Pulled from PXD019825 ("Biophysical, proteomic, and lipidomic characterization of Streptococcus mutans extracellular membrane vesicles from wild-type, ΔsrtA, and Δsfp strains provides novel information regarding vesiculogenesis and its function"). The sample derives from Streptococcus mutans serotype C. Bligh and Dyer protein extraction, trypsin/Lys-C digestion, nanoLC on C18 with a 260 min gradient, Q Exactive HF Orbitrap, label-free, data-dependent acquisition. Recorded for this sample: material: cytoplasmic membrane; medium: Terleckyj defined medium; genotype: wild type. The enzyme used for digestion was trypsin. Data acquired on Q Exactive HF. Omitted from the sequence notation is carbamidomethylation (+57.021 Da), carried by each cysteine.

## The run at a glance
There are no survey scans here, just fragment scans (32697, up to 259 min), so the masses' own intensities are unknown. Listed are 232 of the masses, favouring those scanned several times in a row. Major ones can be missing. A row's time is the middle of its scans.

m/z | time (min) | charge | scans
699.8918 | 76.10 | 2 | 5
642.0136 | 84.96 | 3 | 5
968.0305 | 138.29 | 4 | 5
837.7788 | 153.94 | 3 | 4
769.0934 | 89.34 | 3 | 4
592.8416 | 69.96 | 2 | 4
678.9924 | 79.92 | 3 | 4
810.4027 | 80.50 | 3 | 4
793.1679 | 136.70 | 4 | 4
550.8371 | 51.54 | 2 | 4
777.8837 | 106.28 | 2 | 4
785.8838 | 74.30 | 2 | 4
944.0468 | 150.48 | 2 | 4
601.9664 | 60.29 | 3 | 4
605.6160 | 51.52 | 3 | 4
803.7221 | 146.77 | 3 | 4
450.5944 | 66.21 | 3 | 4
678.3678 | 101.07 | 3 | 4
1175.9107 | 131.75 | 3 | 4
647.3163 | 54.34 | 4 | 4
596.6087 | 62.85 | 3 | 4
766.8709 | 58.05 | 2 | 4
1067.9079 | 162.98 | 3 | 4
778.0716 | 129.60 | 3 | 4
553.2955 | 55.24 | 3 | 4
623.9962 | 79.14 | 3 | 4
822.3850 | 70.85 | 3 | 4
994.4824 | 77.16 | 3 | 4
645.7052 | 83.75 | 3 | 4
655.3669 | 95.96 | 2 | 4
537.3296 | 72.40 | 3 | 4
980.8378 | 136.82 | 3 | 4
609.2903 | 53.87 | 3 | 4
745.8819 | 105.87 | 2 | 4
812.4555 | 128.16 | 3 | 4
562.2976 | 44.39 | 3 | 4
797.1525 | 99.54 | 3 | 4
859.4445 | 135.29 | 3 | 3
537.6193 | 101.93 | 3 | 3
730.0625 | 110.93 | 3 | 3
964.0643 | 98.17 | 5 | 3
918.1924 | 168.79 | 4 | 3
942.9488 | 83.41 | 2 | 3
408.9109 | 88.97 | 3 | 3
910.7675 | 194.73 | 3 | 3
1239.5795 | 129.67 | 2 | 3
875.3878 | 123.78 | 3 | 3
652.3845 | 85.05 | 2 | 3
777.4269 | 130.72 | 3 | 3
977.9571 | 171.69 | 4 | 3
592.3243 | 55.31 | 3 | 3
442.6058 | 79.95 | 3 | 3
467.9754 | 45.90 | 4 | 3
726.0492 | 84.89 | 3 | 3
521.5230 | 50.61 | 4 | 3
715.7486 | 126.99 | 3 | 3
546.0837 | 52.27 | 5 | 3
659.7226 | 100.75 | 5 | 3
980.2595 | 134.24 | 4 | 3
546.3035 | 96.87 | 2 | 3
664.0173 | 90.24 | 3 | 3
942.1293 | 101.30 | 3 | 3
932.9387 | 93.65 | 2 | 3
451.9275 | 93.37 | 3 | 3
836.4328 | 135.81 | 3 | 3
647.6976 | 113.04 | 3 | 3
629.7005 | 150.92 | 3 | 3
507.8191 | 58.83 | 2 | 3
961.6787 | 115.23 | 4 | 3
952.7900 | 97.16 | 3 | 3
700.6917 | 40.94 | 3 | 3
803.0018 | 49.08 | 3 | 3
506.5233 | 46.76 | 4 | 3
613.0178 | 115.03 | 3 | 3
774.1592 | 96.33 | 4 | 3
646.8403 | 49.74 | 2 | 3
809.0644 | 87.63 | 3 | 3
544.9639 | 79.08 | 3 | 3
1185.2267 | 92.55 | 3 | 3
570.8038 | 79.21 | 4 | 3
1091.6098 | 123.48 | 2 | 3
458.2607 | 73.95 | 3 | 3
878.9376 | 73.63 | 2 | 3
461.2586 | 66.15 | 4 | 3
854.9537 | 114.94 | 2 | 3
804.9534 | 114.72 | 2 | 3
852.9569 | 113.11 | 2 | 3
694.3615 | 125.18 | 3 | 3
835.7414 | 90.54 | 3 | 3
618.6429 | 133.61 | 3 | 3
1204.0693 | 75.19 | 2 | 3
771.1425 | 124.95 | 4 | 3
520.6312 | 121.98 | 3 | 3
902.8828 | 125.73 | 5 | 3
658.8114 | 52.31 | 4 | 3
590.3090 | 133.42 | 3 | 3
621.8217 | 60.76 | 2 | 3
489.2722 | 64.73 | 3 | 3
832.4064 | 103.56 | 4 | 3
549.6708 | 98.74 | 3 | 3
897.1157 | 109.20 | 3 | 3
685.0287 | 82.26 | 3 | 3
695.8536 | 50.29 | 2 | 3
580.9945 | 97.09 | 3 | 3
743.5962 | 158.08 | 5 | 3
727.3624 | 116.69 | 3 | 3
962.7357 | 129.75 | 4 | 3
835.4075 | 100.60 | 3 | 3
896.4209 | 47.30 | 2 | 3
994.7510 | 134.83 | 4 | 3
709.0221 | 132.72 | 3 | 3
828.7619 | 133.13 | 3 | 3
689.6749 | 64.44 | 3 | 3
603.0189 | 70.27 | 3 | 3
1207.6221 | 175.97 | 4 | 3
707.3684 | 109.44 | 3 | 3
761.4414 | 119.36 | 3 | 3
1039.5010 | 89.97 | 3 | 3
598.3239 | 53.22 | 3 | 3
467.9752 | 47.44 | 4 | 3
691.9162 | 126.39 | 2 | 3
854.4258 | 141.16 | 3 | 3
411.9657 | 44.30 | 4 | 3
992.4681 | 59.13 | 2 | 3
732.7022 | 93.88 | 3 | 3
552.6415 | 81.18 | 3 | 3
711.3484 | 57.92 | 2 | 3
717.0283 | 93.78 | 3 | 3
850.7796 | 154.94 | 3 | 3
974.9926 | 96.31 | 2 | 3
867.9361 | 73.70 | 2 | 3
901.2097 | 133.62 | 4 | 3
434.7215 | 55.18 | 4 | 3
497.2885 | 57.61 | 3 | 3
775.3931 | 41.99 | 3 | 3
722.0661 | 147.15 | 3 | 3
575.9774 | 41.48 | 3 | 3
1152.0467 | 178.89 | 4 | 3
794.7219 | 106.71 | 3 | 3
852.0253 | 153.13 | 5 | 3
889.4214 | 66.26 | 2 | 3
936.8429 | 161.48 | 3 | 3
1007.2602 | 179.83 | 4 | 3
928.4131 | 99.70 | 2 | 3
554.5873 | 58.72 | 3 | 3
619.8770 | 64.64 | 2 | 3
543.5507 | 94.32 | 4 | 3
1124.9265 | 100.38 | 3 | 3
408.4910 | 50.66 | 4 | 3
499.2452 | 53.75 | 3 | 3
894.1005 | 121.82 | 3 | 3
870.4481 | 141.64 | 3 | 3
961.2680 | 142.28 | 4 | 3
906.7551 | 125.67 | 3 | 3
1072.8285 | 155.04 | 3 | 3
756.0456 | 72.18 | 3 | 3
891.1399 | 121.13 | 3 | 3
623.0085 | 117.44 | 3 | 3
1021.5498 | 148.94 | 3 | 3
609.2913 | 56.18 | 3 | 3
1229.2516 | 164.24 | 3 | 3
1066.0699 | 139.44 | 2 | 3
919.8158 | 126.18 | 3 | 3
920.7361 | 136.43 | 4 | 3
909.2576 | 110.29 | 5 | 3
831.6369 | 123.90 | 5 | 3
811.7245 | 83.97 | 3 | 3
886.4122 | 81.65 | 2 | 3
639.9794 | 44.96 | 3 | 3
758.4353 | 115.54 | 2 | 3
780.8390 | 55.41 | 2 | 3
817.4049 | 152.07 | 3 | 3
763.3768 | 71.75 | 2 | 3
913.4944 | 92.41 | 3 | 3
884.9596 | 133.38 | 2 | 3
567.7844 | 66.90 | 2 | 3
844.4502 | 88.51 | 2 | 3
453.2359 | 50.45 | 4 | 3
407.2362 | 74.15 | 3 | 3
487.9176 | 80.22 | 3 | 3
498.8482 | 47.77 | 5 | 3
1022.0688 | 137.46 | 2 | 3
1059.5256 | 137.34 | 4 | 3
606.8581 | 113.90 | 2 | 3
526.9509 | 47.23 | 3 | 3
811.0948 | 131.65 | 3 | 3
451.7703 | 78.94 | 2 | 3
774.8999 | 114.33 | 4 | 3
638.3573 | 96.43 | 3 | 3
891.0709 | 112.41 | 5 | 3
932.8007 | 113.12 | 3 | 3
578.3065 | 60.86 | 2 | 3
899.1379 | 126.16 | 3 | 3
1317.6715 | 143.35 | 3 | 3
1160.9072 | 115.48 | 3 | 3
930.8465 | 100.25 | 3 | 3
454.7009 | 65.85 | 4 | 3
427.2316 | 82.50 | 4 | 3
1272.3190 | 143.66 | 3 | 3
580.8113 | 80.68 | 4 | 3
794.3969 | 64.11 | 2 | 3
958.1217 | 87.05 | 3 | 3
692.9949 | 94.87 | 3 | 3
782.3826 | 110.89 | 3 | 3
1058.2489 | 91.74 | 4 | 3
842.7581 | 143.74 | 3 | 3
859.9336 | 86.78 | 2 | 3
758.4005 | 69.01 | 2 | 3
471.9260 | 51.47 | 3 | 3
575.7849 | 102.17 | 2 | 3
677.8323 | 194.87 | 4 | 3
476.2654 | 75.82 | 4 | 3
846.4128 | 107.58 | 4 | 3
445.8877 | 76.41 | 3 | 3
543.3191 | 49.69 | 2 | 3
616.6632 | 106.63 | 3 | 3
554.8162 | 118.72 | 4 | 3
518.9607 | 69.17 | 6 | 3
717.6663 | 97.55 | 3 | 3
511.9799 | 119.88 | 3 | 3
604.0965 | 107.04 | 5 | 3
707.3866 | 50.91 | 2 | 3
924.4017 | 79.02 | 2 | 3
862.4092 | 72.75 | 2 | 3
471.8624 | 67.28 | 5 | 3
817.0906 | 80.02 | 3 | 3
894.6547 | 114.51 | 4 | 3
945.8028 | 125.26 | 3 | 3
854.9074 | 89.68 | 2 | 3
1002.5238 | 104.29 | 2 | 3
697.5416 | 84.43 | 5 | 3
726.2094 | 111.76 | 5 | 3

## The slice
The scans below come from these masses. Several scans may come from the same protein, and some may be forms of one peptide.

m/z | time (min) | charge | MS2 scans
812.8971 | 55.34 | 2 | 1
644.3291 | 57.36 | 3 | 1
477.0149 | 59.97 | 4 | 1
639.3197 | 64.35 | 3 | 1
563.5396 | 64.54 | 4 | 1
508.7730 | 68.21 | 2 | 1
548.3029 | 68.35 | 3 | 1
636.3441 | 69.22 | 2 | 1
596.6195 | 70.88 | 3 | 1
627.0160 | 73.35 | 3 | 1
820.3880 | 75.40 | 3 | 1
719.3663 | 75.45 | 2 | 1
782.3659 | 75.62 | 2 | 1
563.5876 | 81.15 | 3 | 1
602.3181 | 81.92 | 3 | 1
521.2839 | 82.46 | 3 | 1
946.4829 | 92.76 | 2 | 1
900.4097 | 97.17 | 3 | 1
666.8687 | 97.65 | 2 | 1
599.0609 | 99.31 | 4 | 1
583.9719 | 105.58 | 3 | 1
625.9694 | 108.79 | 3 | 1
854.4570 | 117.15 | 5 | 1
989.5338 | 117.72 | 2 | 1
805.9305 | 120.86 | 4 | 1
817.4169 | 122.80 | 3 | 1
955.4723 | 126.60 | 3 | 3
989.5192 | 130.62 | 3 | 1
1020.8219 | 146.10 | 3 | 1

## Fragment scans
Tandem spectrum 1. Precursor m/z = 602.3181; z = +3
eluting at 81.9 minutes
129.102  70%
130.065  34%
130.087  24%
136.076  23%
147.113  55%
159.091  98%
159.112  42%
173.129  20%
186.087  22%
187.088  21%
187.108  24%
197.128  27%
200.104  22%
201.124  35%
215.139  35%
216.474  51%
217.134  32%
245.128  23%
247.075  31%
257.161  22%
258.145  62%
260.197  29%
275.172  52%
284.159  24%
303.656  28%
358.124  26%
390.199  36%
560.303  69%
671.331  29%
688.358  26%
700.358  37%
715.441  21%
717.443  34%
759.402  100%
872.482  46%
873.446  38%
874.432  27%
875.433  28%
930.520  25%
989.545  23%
ID: LSTFLNQEIAQGIDQK, confident, 99%
From: TetR/AcrR family transcriptional regulator (IGS65_001550, A0AAX1K349)
Peak labels: 129.102 (y1-H2O), 130.087 (y1-NH3), 147.113 (y1), 173.129 (a2), 186.087 (int QG), 187.088 (y3-NH3++), 200.104 (int AQ), 201.124 (b2), 257.161 (y2-H2O), 258.145 (y2-NH3), 275.172 (y2), 284.159 (b3-H2O), 390.199 (y3), 560.303 (y5), 671.331 (y6-NH3), 688.358 (y6), 759.402 (y7), 872.482 (y8)

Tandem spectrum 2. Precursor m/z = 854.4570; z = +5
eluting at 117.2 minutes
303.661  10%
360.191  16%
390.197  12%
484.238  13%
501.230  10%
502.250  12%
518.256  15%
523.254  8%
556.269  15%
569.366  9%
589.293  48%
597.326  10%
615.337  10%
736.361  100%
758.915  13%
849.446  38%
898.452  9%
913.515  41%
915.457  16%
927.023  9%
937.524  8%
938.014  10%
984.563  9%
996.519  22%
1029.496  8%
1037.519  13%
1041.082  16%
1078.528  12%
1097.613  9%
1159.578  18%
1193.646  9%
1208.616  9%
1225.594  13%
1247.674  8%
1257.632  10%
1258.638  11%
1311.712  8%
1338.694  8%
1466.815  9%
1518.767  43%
ID: not identified
Several fragments fit a peptide of similar m/z: ISAETIIKEQGLDNLKVIDLPSDQKPYVYFIFAQDQK/5 at m/z 854.25, with 390.197 (y3), 502.250 (b5), 518.256 (y4), 589.293 (y5), 615.337 (b6), 736.361 (y6), 849.446 (y7), 996.519 (y8), 1159.578 (y9), 1258.638 (y10), 1518.767 (y12)

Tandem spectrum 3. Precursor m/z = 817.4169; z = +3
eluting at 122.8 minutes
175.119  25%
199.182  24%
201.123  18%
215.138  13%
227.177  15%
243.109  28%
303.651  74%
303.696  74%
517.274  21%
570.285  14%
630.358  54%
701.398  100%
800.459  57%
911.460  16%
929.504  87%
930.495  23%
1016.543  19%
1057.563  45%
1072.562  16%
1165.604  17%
ID: N[Deamidated]GLSLNQFLYNQQEVAIENVR, possible, 50% or NGLSLN[Deamidated]QFLYNQQEVAIENVR, unlikely, 15% or NGLSLNQFLYNQQEVAIENVR picked at isotope +1, unlikely, 10% or NGLSLNQFLYN[Deamidated]QQEVAIENVR, unlikely, 10%
From: YfhO family protein (IGS65_006975, A0AAX1K128)
Peak labels, taking the likeliest candidate: 175.119 (y1), 201.123 (int LS), 243.109 (int NQ), 517.274 (y4), 630.358 (y5), 701.398 (y6), 800.459 (y7), 929.504 (y8), 1057.563 (y9)

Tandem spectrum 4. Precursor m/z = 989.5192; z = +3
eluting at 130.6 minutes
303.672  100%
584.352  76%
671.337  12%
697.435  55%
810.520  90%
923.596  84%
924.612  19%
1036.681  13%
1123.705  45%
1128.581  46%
ID: GQTEAALSQGFTYQETMSLIILPQAIR, probable, 90%
From: Amino acid ABC transporter permease (IGS65_001105, A0AAX1K3L1)
Peak labels: 584.352 (y5), 671.337 (b7), 697.435 (y6), 810.520 (y7), 923.596 (y8), 1036.681 (y9), 1123.705 (y10)

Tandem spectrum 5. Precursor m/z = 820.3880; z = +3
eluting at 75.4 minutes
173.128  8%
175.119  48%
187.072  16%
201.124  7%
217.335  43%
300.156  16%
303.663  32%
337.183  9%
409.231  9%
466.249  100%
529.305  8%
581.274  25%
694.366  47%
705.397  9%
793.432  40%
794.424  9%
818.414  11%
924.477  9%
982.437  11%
ID: unassigned

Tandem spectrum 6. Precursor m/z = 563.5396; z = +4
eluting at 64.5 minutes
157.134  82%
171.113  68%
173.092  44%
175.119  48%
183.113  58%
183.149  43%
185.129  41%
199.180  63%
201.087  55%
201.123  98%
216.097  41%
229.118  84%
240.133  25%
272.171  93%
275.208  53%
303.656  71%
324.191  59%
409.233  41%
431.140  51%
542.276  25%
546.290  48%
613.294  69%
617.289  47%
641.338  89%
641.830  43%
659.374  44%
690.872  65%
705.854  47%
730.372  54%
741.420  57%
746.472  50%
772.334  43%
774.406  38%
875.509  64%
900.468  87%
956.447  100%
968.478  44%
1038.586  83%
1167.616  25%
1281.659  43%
ID: EVIAEDDVVNEYETKLEKK, confident, 99%
From: Phosphate-specific transport system accessory protein PhoU (phoU, A0AAX1K416)
Peak labels: 201.123 (a2), 229.118 (b2), 275.208 (y2), 324.191 (b3-H2O), 431.140 (int AEDD), 542.276 (b5), 641.338 (y10++), 690.872 (y11++), 746.472 (y6), 772.334 (b7), 875.509 (y7), 1038.586 (y8), 1167.616 (y9), 1281.659 (y10)

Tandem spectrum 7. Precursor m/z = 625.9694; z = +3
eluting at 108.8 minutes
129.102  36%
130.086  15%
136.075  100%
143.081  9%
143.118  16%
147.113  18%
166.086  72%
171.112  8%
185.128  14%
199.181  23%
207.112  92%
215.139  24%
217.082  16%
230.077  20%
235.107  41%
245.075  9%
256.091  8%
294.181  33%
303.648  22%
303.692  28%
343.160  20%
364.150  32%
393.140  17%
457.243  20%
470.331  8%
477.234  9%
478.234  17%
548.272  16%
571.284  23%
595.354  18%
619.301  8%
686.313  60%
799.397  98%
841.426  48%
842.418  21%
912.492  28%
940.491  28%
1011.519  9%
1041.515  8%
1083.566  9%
ID: AYEIAATDEIIDNYFK, confident, 99%
From: Phosphate-specific transport system accessory protein PhoU (phoU, A0AAX1K416)
Peak labels: 129.102 (y1-H2O), 130.086 (y1-NH3), 136.075 (immonium Y), 143.081 (int AA), 147.113 (y1), 185.128 (int IA), 207.112 (a2), 217.082 (int TD), 230.077 (int DN), 235.107 (b2), 245.075 (int DE), 294.181 (y2), 343.160 (int IDN), 364.150 (b3), 393.140 (int DNY), 457.243 (y3), 477.234 (b4), 548.272 (b5), 571.284 (y4), 619.301 (b6), 686.313 (y5), 799.397 (y6), 1041.515 (y8)

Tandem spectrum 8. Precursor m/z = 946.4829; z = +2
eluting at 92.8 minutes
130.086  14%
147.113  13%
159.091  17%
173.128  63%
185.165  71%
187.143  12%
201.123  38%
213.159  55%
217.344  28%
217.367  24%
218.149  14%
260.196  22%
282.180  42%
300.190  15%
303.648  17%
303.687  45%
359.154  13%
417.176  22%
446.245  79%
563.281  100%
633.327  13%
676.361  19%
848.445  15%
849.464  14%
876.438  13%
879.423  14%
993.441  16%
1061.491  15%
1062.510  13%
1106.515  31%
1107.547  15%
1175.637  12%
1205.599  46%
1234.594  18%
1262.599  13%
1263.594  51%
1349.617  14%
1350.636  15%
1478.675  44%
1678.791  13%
ID: ITQETIVLDSDLPGFDK picked at isotope +1, possible, 40% or ITQ[Deamidated]ETIVLDSDLPGFDK, possible, 40%
From: TetR/AcrR family transcriptional regulator (IGS65_001550, A0AAX1K349)
Peak labels, taking the likeliest candidate: 130.086 (y1-NH3), 147.113 (y1), 187.143 (a2), 359.154 (int TQE), 417.176 (int PGFD), 563.281 (y5), 676.361 (y6), 993.441 (y9), 1106.515 (y10), 1205.599 (y11)

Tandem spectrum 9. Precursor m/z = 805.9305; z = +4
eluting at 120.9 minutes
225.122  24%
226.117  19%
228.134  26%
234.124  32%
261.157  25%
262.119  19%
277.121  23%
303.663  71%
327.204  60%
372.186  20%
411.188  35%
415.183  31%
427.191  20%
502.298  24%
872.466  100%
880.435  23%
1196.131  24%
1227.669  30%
ID: VINFEQVDFAYPDKTILTHFNLLIQNK, possible, 60%
From: ABC-F family ATP-binding cassette domain-containing protein (IGS65_003650, A0AAX1K5J2), if the peptide is right
Peak labels: 261.157 (y2), 327.204 (b3), 372.186 (y3-NH3), 502.298 (y4), 1196.131 (y20++), 1227.669 (y10)

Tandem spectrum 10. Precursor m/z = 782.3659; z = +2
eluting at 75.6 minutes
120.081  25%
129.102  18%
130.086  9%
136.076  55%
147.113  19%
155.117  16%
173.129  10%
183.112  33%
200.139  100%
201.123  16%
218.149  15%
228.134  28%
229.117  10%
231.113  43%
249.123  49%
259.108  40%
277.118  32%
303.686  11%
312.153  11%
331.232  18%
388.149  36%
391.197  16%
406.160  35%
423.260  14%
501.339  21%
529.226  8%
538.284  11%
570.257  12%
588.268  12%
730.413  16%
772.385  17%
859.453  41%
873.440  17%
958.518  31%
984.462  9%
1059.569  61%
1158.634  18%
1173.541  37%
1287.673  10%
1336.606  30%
ID: NLYGDQTSFDYLK, probable, 90%
From: pullulanase (pulA, A0AAX1K2T8)
Peak labels: 120.081 (immonium F), 129.102 (y1-H2O), 130.086 (y1-NH3), 136.076 (immonium Y), 147.113 (y1), 200.139 (a2), 228.134 (b2), 391.197 (b3), 423.260 (y3), 538.284 (y4), 772.385 (y6), 873.440 (y7), 984.462 (y8-NH3), 1173.541 (y10), 1336.606 (y11)
Apparently also in the isolation window: EFEVTVENDGIIAK/2 at m/z 782.40, with 218.149 (y2), 277.118 (b2), 331.232 (y3), 406.160 (b3), 501.339 (y5), 730.413 (y7), 859.453 (y8), 958.518 (y9), 1059.569 (y10), 1158.634 (y11), 1287.673 (y12)

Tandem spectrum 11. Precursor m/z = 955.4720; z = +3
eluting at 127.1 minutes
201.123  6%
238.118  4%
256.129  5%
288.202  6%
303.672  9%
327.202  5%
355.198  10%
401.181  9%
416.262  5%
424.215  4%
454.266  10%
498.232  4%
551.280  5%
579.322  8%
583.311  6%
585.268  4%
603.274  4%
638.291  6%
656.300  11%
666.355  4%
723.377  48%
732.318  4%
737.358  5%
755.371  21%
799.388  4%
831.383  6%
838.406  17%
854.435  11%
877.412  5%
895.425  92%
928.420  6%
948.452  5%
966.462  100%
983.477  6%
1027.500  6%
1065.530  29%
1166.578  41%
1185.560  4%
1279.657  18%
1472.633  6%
ID: no peptide assigned

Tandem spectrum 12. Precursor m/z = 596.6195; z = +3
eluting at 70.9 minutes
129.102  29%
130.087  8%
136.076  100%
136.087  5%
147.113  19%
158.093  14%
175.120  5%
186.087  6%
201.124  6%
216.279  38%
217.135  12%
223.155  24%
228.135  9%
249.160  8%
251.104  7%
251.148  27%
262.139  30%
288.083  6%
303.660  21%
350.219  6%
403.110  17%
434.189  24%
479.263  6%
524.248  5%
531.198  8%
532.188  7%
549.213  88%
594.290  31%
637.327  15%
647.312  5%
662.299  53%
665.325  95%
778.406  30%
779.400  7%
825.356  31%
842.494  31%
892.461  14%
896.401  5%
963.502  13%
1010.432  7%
ID: HIVEDALNAYIN[Deamidated]GDDK, confident, 99%
From: Phosphate-specific transport system accessory protein PhoU (phoU, A0AAX1K416)
Peak labels: 129.102 (y1-H2O), 130.087 (y1-NH3), 136.076 (immonium Y), 147.113 (y1), 158.093 (int NA-CO), 186.087 (int NA), 223.155 (a2), 228.135 (int LN), 251.148 (b2), 262.139 (y2), 288.083 (int N[Deamidated]GD), 350.219 (b3), 403.110 (int N[Deamidated]GDD), 434.189 (y4), 479.263 (b4), 531.198 (y5-H2O), 532.188 (y5-NH3), 549.213 (y5), 594.290 (b5), 637.327 (a6), 647.312 (b6-H2O), 662.299 (y6), 665.325 (b6), 778.406 (b7), 825.356 (y7), 892.461 (b8), 896.401 (y8), 963.502 (b9), 1010.432 (y9)

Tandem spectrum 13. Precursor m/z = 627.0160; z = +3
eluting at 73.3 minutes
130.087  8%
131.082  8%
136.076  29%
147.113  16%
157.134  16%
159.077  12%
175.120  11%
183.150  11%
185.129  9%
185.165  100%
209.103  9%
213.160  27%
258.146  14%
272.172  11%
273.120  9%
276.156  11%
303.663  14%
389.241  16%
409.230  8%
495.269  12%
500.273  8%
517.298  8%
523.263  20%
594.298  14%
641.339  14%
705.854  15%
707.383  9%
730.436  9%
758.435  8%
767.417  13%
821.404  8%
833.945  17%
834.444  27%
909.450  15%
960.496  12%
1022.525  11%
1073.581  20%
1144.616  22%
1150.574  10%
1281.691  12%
ID: VIASGGIHALSDLQQLEK, confident, 99%
From: 1-(5-phosphoribosyl)-5-[(5-phosphoribosylamino)methylideneamino] imidazole-4-carboxamide isomerase (hisA, Q8DTR2)
Peak labels: 130.087 (y1-NH3), 131.082 (int AS-CO), 147.113 (y1), 157.134 (int IA-CO), 159.077 (int AS), 185.129 (int IA), 185.165 (a2), 209.103 (int HA), 213.160 (b2), 258.146 (y2-H2O), 273.120 (int ASGG), 276.156 (y2), 389.241 (y3), 500.273 (y4-NH3), 517.298 (y4), 641.339 (y11++), 758.435 (y6), 833.945 (y16++), 834.444 (y16++ isotope), 960.496 (y8), 1073.581 (y9), 1144.616 (y10), 1281.691 (y11)

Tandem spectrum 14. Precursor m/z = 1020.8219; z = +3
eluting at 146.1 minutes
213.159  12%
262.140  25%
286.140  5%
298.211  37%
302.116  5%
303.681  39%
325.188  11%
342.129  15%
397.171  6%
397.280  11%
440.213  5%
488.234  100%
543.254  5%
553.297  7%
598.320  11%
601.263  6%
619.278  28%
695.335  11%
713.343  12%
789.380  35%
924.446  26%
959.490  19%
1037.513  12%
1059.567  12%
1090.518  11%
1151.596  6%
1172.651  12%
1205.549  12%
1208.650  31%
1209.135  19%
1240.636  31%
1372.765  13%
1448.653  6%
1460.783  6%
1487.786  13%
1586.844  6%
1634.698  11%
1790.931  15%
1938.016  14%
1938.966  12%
ID: QAVDAIDPNILLYGEGWDMGIGLMPEDK, probable, 90%
From: pullulanase (pulA, A0AAX1K2T8)
Peak labels: 262.140 (y2), 286.140 (int AVD), 302.116 (int WD), 325.188 (int PNI), 342.129 (int PED), 397.171 (b4-NH3), 440.213 (int IDPN), 488.234 (y4), 598.320 (b6), 601.263 (y5-H2O), 619.278 (y5), 695.335 (b7-H2O), 713.343 (b7), 789.380 (y7), 924.446 (b9), 959.490 (y9), 1037.513 (b10), 1090.518 (y10), 1205.549 (y11), 1448.653 (y13), 1634.698 (y15)

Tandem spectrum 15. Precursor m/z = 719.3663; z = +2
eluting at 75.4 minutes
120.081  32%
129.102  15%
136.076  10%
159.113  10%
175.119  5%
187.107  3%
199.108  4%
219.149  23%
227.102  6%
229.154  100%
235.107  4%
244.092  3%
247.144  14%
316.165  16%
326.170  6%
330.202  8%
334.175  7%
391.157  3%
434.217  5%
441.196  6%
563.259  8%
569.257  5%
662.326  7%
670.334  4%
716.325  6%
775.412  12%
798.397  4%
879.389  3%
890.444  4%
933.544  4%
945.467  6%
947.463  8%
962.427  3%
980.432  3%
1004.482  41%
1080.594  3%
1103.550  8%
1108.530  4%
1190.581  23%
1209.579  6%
ID: VFSVGGDLVEMQR picked at isotope +1, confident, 99%
From: Trans-2-decenoyl-[acyl-carrier-protein] isomerase (fabM, Q8DSN0)
Peak labels: 120.081 (immonium F), 159.113 (int SV-CO), 175.119 (y1), 187.107 (int SV), 219.149 (a2), 235.107 (int FS), 247.144 (b2), 316.165 (b3-H2O), 334.175 (b3), 434.217 (y3), 563.259 (y4), 890.444 (y7), 947.463 (y8), 1004.482 (y9), 1103.550 (y10), 1190.581 (y11)

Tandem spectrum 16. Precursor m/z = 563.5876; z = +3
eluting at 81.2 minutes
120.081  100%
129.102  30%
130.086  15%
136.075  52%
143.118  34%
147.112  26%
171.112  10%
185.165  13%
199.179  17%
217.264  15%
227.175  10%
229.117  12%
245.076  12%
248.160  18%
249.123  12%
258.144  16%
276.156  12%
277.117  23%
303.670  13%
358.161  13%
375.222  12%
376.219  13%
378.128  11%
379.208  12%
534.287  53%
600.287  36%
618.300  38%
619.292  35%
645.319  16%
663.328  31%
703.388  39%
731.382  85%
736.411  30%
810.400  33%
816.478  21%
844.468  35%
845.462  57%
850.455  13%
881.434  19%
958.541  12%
ID: AVDDFEMAFEGTGATK, confident, 99%
From: Flavodoxin (IGS65_001860, A0AAX1K3W4)
Peak labels: 120.081 (immonium F), 129.102 (y1-H2O), 130.086 (y1-NH3), 143.118 (a2), 147.112 (y1), 171.112 (b2), 248.160 (y2), 258.144 (a3), 376.219 (y4), 378.128 (int DDF), 534.287 (y6), 645.319 (y7-H2O), 663.328 (y7), 810.400 (y8), 881.434 (y9)
Apparently also in the isolation window: RNPYSLILLDEVEK/3 at m/z 563.65, with 276.156 (y2), 375.222 (y3), 618.300 (b5), 619.292 (y5), 731.382 (b6), 844.468 (b7), 845.462 (y7), 958.541 (y8)

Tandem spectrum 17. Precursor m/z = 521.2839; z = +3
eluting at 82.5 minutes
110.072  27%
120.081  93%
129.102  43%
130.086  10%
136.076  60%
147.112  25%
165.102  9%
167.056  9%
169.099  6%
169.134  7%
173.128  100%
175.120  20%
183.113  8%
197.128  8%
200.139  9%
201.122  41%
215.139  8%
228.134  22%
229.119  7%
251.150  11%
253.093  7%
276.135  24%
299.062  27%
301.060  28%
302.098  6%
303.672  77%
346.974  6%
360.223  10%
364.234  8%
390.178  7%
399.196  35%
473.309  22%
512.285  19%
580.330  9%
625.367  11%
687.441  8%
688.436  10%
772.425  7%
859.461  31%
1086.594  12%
ID: TVFQNISFIIHDK, confident, 99%
From: ABC-F family ATP-binding cassette domain-containing protein (IGS65_003650, A0AAX1K5J2)
Peak labels: 110.072 (immonium H), 120.081 (immonium F), 129.102 (y1-H2O), 130.086 (y1-NH3), 147.112 (y1), 173.128 (a2), 183.113 (b2-H2O), 200.139 (int NI-CO), 201.122 (b2), 228.134 (int NI), 251.150 (int IH), 253.093 (int HD), 276.135 (int FQ), 364.234 (int IIH), 390.178 (int FQN), 399.196 (y3), 512.285 (y4), 625.367 (y5), 772.425 (y6), 859.461 (y7), 1086.594 (y9)

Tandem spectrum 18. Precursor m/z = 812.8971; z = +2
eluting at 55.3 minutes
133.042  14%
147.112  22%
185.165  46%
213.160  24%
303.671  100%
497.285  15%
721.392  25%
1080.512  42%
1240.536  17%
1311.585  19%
ID: VLTACGNGMGSSMVIK, probable, 90%
From: PTS sugar transporter subunit IIB (rmpB, Q93DB0)
Peak labels: 133.042 (immonium C(cam)), 147.112 (y1), 185.165 (a2), 213.160 (b2), 721.392 (y7), 1080.512 (y11), 1240.536 (y12), 1311.585 (y13)

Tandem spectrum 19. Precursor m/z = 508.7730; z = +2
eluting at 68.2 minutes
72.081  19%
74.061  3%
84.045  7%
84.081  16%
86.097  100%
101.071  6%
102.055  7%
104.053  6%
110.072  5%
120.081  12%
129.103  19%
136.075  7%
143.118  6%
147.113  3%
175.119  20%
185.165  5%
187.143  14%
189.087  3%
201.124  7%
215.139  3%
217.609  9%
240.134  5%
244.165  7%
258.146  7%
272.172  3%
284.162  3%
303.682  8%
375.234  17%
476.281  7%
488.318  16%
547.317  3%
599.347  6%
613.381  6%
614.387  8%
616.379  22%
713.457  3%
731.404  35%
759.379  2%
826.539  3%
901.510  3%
ID: N[Deamidated]GLDQLSLR, confident, 99%
From: TetR/AcrR family transcriptional regulator (IGS65_001550, A0AAX1K349)
Peak labels: 84.045 (immonium Q-NH3), 86.097 (immonium L/I), 101.071 (immonium Q), 175.119 (y1), 201.124 (int LS), 258.146 (a3), 375.234 (y3), 488.318 (y4), 599.347 (y5-NH3), 616.379 (y5), 731.404 (y6), 901.510 (y8)

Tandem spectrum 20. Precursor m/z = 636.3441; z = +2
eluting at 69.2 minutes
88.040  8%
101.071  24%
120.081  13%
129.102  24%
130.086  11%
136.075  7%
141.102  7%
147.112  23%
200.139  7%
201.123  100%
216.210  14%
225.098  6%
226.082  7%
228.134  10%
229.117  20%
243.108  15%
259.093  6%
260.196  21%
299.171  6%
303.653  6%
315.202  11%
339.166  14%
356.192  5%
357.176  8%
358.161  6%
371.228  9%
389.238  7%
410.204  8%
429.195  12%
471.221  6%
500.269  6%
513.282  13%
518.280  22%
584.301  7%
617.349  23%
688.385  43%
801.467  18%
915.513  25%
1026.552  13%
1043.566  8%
ID: DIQNLAVEEIK, confident, 99%
From: Phosphate-specific transport system accessory protein PhoU (phoU, A0AAX1K416)
Peak labels: 88.040 (a1), 101.071 (immonium Q), 129.102 (y1-H2O), 130.086 (y1-NH3), 147.112 (y1), 200.139 (int NL-CO), 201.123 (a2), 228.134 (int NL), 229.117 (b2), 243.108 (int QN), 259.093 (int EE), 260.196 (y2), 299.171 (int NLA), 339.166 (b3-H2O), 356.192 (int IQN), 357.176 (b3), 358.161 (int VEE), 371.228 (y3-H2O), 389.238 (y3), 429.195 (int AVEE), 471.221 (b4), 500.269 (y4-H2O), 513.282 (y9-H2O++), 518.280 (y4), 584.301 (b5), 617.349 (y5), 688.385 (y6), 801.467 (y7), 915.513 (y8), 1026.552 (y9-NH3), 1043.566 (y9)

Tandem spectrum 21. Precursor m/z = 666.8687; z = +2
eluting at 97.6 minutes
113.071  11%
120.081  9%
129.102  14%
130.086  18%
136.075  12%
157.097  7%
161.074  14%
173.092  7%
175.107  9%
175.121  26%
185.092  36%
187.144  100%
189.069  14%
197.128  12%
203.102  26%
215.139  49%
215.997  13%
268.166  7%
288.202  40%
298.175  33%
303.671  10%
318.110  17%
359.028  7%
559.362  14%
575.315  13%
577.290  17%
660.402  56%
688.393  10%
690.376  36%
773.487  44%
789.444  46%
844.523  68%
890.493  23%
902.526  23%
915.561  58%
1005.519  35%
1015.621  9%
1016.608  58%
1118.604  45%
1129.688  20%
ID: TILDTVLSSDLR, probable, 90%
From: ABC-F family ATP-binding cassette domain-containing protein (IGS65_003650, A0AAX1K5J2)
Peak labels: 175.121 (y1), 187.144 (a2), 197.128 (b2-H2O), 215.139 (b2), 288.202 (y2), 577.290 (y5), 690.376 (y6), 789.444 (y7), 890.493 (y8), 1005.519 (y9), 1118.604 (y10)
Apparently also in the isolation window: TTLTAAITTVLAR/2 at m/z 666.40, with 203.102 (b2), 660.402 (y6), 773.487 (y7), 844.523 (y8), 915.561 (y9), 1016.608 (y10), 1129.688 (y11)

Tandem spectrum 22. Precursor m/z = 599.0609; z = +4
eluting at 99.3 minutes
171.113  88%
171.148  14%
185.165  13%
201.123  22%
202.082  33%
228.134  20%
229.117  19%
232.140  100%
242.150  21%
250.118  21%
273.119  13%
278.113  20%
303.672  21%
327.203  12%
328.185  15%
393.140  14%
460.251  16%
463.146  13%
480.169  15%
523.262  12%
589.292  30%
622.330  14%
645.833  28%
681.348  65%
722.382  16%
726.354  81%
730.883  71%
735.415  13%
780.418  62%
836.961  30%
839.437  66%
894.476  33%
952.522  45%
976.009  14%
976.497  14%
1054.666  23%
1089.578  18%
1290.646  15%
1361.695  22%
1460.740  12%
ID: GLASNYDIVVASNHLIHELDGR, confident, 99%
From: PTS sugar transporter subunit IIB (rmpB, Q93DB0)
Peak labels: 171.113 (b2), 201.123 (int DI-CO), 202.082 (int SN), 229.117 (int DI), 232.140 (y2), 242.150 (b3), 250.118 (int NY-CO), 273.119 (int ASN), 278.113 (int NY), 328.185 (int DIV), 393.140 (int NYD), 460.251 (y4), 480.169 (int SNYD), 589.292 (y5), 645.833 (y11++), 681.348 (y12++), 726.354 (y6), 730.883 (y13++), 780.418 (y14++), 836.961 (y15++), 839.437 (y7), 894.476 (y16++), 952.522 (y8), 976.009 (y17++), 1089.578 (y9), 1290.646 (y11), 1361.695 (y12)

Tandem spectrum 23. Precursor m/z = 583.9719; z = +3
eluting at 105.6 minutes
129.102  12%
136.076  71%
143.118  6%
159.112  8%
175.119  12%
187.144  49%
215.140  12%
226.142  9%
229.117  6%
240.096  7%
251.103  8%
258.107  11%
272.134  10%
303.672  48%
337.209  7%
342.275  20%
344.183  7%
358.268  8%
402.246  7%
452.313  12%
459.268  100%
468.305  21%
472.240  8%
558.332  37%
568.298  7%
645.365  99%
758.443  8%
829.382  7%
ID: TIEQIEDYLSVGINR, confident, 99%
From: 1-(5-phosphoribosyl)-5-[(5-phosphoribosylamino)methylideneamino] imidazole-4-carboxamide isomerase (hisA, Q8DTR2)
Peak labels: 136.076 (immonium Y), 175.119 (y1), 187.144 (a2), 215.140 (b2), 240.096 (int EQ-H2O), 258.107 (int EQ), 272.134 (y2-NH3), 344.183 (b3), 402.246 (y3), 459.268 (y4), 472.240 (b4), 558.332 (y5), 568.298 (b5-NH3), 645.365 (y6), 758.443 (y7), 829.382 (b7)

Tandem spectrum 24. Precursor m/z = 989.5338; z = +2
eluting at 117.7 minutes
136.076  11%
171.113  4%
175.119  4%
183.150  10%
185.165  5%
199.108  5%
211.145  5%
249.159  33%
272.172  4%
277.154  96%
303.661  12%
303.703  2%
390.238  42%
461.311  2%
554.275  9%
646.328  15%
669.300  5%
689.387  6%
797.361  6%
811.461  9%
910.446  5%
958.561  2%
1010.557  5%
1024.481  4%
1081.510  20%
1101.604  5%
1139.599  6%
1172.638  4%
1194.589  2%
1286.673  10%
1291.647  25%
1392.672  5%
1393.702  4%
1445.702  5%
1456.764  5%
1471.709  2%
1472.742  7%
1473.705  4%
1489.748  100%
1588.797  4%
ID: LYLVPTPIGNLQDMTFR, probable, 90%
From: Ribosomal RNA small subunit methyltransferase I (rsmI, A0AAX1K2L7)
Peak labels: 136.076 (immonium Y), 171.113 (int IG), 175.119 (y1), 183.150 (int PI-CO), 199.108 (int PT), 211.145 (int PI), 249.159 (a2), 277.154 (b2), 390.238 (b3), 554.275 (y4), 646.328 (y11++), 669.300 (y5), 797.361 (y6), 910.446 (y7), 1024.481 (y8), 1081.510 (y9), 1194.589 (y10), 1291.647 (y11), 1489.748 (y13), 1588.797 (y14)

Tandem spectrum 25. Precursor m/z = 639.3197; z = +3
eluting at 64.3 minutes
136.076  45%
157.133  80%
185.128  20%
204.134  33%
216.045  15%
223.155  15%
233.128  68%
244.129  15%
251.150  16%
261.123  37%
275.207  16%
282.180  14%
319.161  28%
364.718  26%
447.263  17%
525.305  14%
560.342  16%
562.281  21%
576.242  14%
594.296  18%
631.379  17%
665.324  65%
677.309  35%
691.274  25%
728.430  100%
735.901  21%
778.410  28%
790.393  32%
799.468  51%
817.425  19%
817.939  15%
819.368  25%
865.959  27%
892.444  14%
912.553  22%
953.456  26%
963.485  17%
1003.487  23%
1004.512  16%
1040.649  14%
Against scan 12, the neutral mass is about 128.10 Da heavier. The peaks in common include scan 12's b2, b6, b7, b8 and b9. Moved by the same mass: that scan's y1 to 275.207 (y2 here), y4 to 562.281 (y5 here), y5 to 677.309 (y6 here), y6 to 790.393 (y7 here), y7 to 953.456 (y8 here).
ID: HIVEDALNAYIN[Deamidated]GDDKK, confident, 98%
From: Phosphate-specific transport system accessory protein PhoU (phoU, A0AAX1K416)
Peak labels: 136.076 (immonium Y), 223.155 (a2), 244.129 (y4-H2O++), 251.150 (b2), 275.207 (y2), 562.281 (y5), 665.324 (b6), 677.309 (y6), 778.410 (b7), 790.393 (y7), 892.444 (b8), 953.456 (y8), 963.485 (b9)

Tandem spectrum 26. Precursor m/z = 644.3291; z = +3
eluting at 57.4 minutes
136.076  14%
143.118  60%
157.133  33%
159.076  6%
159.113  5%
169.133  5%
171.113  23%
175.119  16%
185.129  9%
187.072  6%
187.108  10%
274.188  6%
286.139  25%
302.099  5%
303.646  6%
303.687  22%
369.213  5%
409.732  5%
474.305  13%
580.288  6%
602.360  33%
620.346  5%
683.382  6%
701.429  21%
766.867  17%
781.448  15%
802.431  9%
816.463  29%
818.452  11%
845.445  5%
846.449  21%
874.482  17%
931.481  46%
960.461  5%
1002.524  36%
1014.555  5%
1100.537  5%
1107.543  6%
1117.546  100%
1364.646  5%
ID: VEMQRAVDADDVQSLVR, confident, 99%
From: Trans-2-decenoyl-[acyl-carrier-protein] isomerase (fabM, Q8DSN0)
Peak labels: 143.118 (int AV-CO), 159.076 (int DA-CO), 171.113 (int AV), 175.119 (y1), 187.072 (int DA), 274.188 (y2), 286.139 (int AVD), 302.099 (int DAD), 474.305 (y4), 602.360 (y5), 701.429 (y6), 816.463 (y7), 931.481 (y8), 1002.524 (y9), 1117.546 (y10)

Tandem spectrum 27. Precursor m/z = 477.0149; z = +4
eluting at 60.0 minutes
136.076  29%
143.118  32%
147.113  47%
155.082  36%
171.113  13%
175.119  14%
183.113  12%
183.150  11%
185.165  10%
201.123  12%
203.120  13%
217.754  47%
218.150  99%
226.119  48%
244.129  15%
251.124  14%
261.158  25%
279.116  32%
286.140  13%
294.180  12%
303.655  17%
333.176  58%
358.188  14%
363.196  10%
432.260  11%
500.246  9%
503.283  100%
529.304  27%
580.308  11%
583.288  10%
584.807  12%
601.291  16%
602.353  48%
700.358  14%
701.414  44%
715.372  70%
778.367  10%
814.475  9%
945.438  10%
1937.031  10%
ID: EALDKFGSDKIVVGIDAK, probable, 90%
From: 1-(5-phosphoribosyl)-5-[(5-phosphoribosylamino)methylideneamino] imidazole-4-carboxamide isomerase (hisA, Q8DTR2)
Peak labels: 147.113 (y1), 201.123 (y2-NH3), 218.150 (y2), 286.140 (int GID), 333.176 (y3), 503.283 (y5), 602.353 (y6), 701.414 (y7), 945.438 (b9-H2O)

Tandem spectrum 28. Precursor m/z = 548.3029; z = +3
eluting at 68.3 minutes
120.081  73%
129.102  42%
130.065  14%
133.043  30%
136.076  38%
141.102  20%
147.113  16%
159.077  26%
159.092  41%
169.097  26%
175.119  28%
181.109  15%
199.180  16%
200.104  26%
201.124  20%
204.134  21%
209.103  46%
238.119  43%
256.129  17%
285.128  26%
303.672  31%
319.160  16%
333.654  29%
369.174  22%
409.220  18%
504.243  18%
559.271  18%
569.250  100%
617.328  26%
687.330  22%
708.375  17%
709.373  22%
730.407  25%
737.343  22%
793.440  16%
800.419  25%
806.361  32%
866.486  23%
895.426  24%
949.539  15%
ID: KDDTVQILLINAN[Deamidated]GK, probable, 95%
From: Trans-2-decenoyl-[acyl-carrier-protein] isomerase (fabM, Q8DSN0)
Peak labels: 129.102 (y1-H2O), 147.113 (y1), 204.134 (y2), 319.160 (y3), 504.243 (y5), 559.271 (b5), 617.328 (y6), 687.330 (b6), 730.407 (y7), 800.419 (b7)

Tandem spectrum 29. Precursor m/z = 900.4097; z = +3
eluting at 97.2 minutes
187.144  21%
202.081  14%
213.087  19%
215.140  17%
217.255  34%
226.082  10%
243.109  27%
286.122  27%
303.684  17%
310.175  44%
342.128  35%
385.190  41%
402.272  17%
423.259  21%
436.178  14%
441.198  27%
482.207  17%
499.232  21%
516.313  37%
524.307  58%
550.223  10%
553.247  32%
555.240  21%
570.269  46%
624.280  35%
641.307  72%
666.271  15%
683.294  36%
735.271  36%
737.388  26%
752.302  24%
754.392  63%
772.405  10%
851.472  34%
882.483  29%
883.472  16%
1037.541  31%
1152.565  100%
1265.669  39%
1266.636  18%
ID: AMNSYNAPDEVNQIDWNNVTLYK, probable, 90%
From: pullulanase (pulA, A0AAX1K2T8)
Peak labels: 310.175 (y2), 342.128 (int PDE), 423.259 (y3), 441.198 (int PDEV), 524.307 (y4), 555.240 (int PDEVN), 683.294 (int PDEVNQ), 735.271 (b7-NH3), 752.302 (b7), 851.472 (y7), 1037.541 (y8), 1152.565 (y9)

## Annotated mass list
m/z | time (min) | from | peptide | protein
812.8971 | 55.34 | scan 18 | VLTACGNGMGSSMVIK | rmpB
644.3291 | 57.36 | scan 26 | VEMQRAVDADDVQSLVR | fabM
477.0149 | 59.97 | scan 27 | EALDKFGSDKIVVGIDAK | hisA
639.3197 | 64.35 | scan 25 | HIVEDALNAYIN[Deamidated]GDDKK | phoU
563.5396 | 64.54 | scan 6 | EVIAEDDVVNEYETKLEKK | phoU
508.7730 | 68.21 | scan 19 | N[Deamidated]GLDQLSLR | TetR/AcrR family transcriptional regulator (A0AAX1K349)
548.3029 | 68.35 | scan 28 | KDDTVQILLINAN[Deamidated]GK | fabM
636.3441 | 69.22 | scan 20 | DIQNLAVEEIK | phoU
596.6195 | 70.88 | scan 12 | HIVEDALNAYIN[Deamidated]GDDK | phoU
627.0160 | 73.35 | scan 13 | VIASGGIHALSDLQQLEK | hisA
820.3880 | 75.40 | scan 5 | unassigned | -
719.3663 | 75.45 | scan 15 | VFSVGGDLVEMQR picked at isotope +1 | fabM
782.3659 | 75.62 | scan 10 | NLYGDQTSFDYLK | pulA
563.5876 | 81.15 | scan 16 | AVDDFEMAFEGTGATK | Flavodoxin (A0AAX1K3W4)
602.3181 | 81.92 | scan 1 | LSTFLNQEIAQGIDQK | TetR/AcrR family transcriptional regulator (A0AAX1K349)
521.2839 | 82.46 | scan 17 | TVFQNISFIIHDK | ABC-F family ATP-binding cassette domain-containing protein (A0AAX1K5J2)
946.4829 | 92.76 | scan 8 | ITQETIVLDSDLPGFDK picked at isotope +1 (uncertain) | TetR/AcrR family transcriptional regulator (A0AAX1K349)
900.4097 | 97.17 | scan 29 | AMNSYNAPDEVNQIDWNNVTLYK | pulA
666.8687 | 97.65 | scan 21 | TILDTVLSSDLR | ABC-F family ATP-binding cassette domain-containing protein (A0AAX1K5J2)
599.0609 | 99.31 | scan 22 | GLASNYDIVVASNHLIHELDGR | rmpB
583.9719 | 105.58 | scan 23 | TIEQIEDYLSVGINR | hisA
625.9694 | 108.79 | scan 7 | AYEIAATDEIIDNYFK | phoU
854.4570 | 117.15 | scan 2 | unassigned | -
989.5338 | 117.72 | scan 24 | LYLVPTPIGNLQDMTFR | rsmI
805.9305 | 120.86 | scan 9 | VINFEQVDFAYPDKTILTHFNLLIQNK (uncertain) | ABC-F family ATP-binding cassette domain-containing protein (A0AAX1K5J2), if the peptide is right
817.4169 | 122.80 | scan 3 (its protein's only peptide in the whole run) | N[Deamidated]GLSLNQFLYNQQEVAIENVR (uncertain) | YfhO family protein (A0AAX1K128) (rests on one peptide)
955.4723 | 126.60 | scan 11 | unassigned | -
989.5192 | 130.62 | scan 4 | GQTEAALSQGFTYQETMSLIILPQAIR | Amino acid ABC transporter permease (A0AAX1K3L1)
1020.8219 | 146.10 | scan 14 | QAVDAIDPNILLYGEGWDMGIGLMPEDK | pulA

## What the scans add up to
- Scans 1, 8 and 19: 3 peptides of TetR/AcrR family transcriptional regulator (IGS65_001550, A0AAX1K349). These scans cover residues 23-31, 62-77 and 116-132 of its 198 residues.
- Scans 6, 7, 12, 20 and 25: 5 peptides of Phosphate-specific transport system accessory protein PhoU (phoU, A0AAX1K416). These scans cover residues 45-63 and 130-173 of its 217 residues.
- Scans 10, 14 and 29: 3 peptides of pullulanase (pulA, A0AAX1K2T8). These scans cover residues 305-317, 477-504 and 645-667 of its 771 residues.
- Scans 13, 23 and 27: 3 peptides of 1-(5-phosphoribosyl)-5-[(5-phosphoribosylamino)methylideneamino] imidazole-4-carboxamide isomerase (hisA, Q8DTR2). These scans cover residues 85-99, 115-132 and 195-212 of its 239 residues.
- Scans 15, 26 and 28: 3 peptides of Trans-2-decenoyl-[acyl-carrier-protein] isomerase (fabM, Q8DSN0). These scans cover residues 45-84 of its 263 residues.
- Scans 17 and 21: 2 peptides of ABC-F family ATP-binding cassette domain-containing protein (IGS65_003650, A0AAX1K5J2). These scans cover residues 17-29 and 84-95 of its 622 residues. Scan 9 may belong here too.
- Scans 18 and 22: 2 peptides of PTS sugar transporter subunit IIB (rmpB, Q93DB0). These scans cover residues 4-19 and 46-67 of its 93 residues.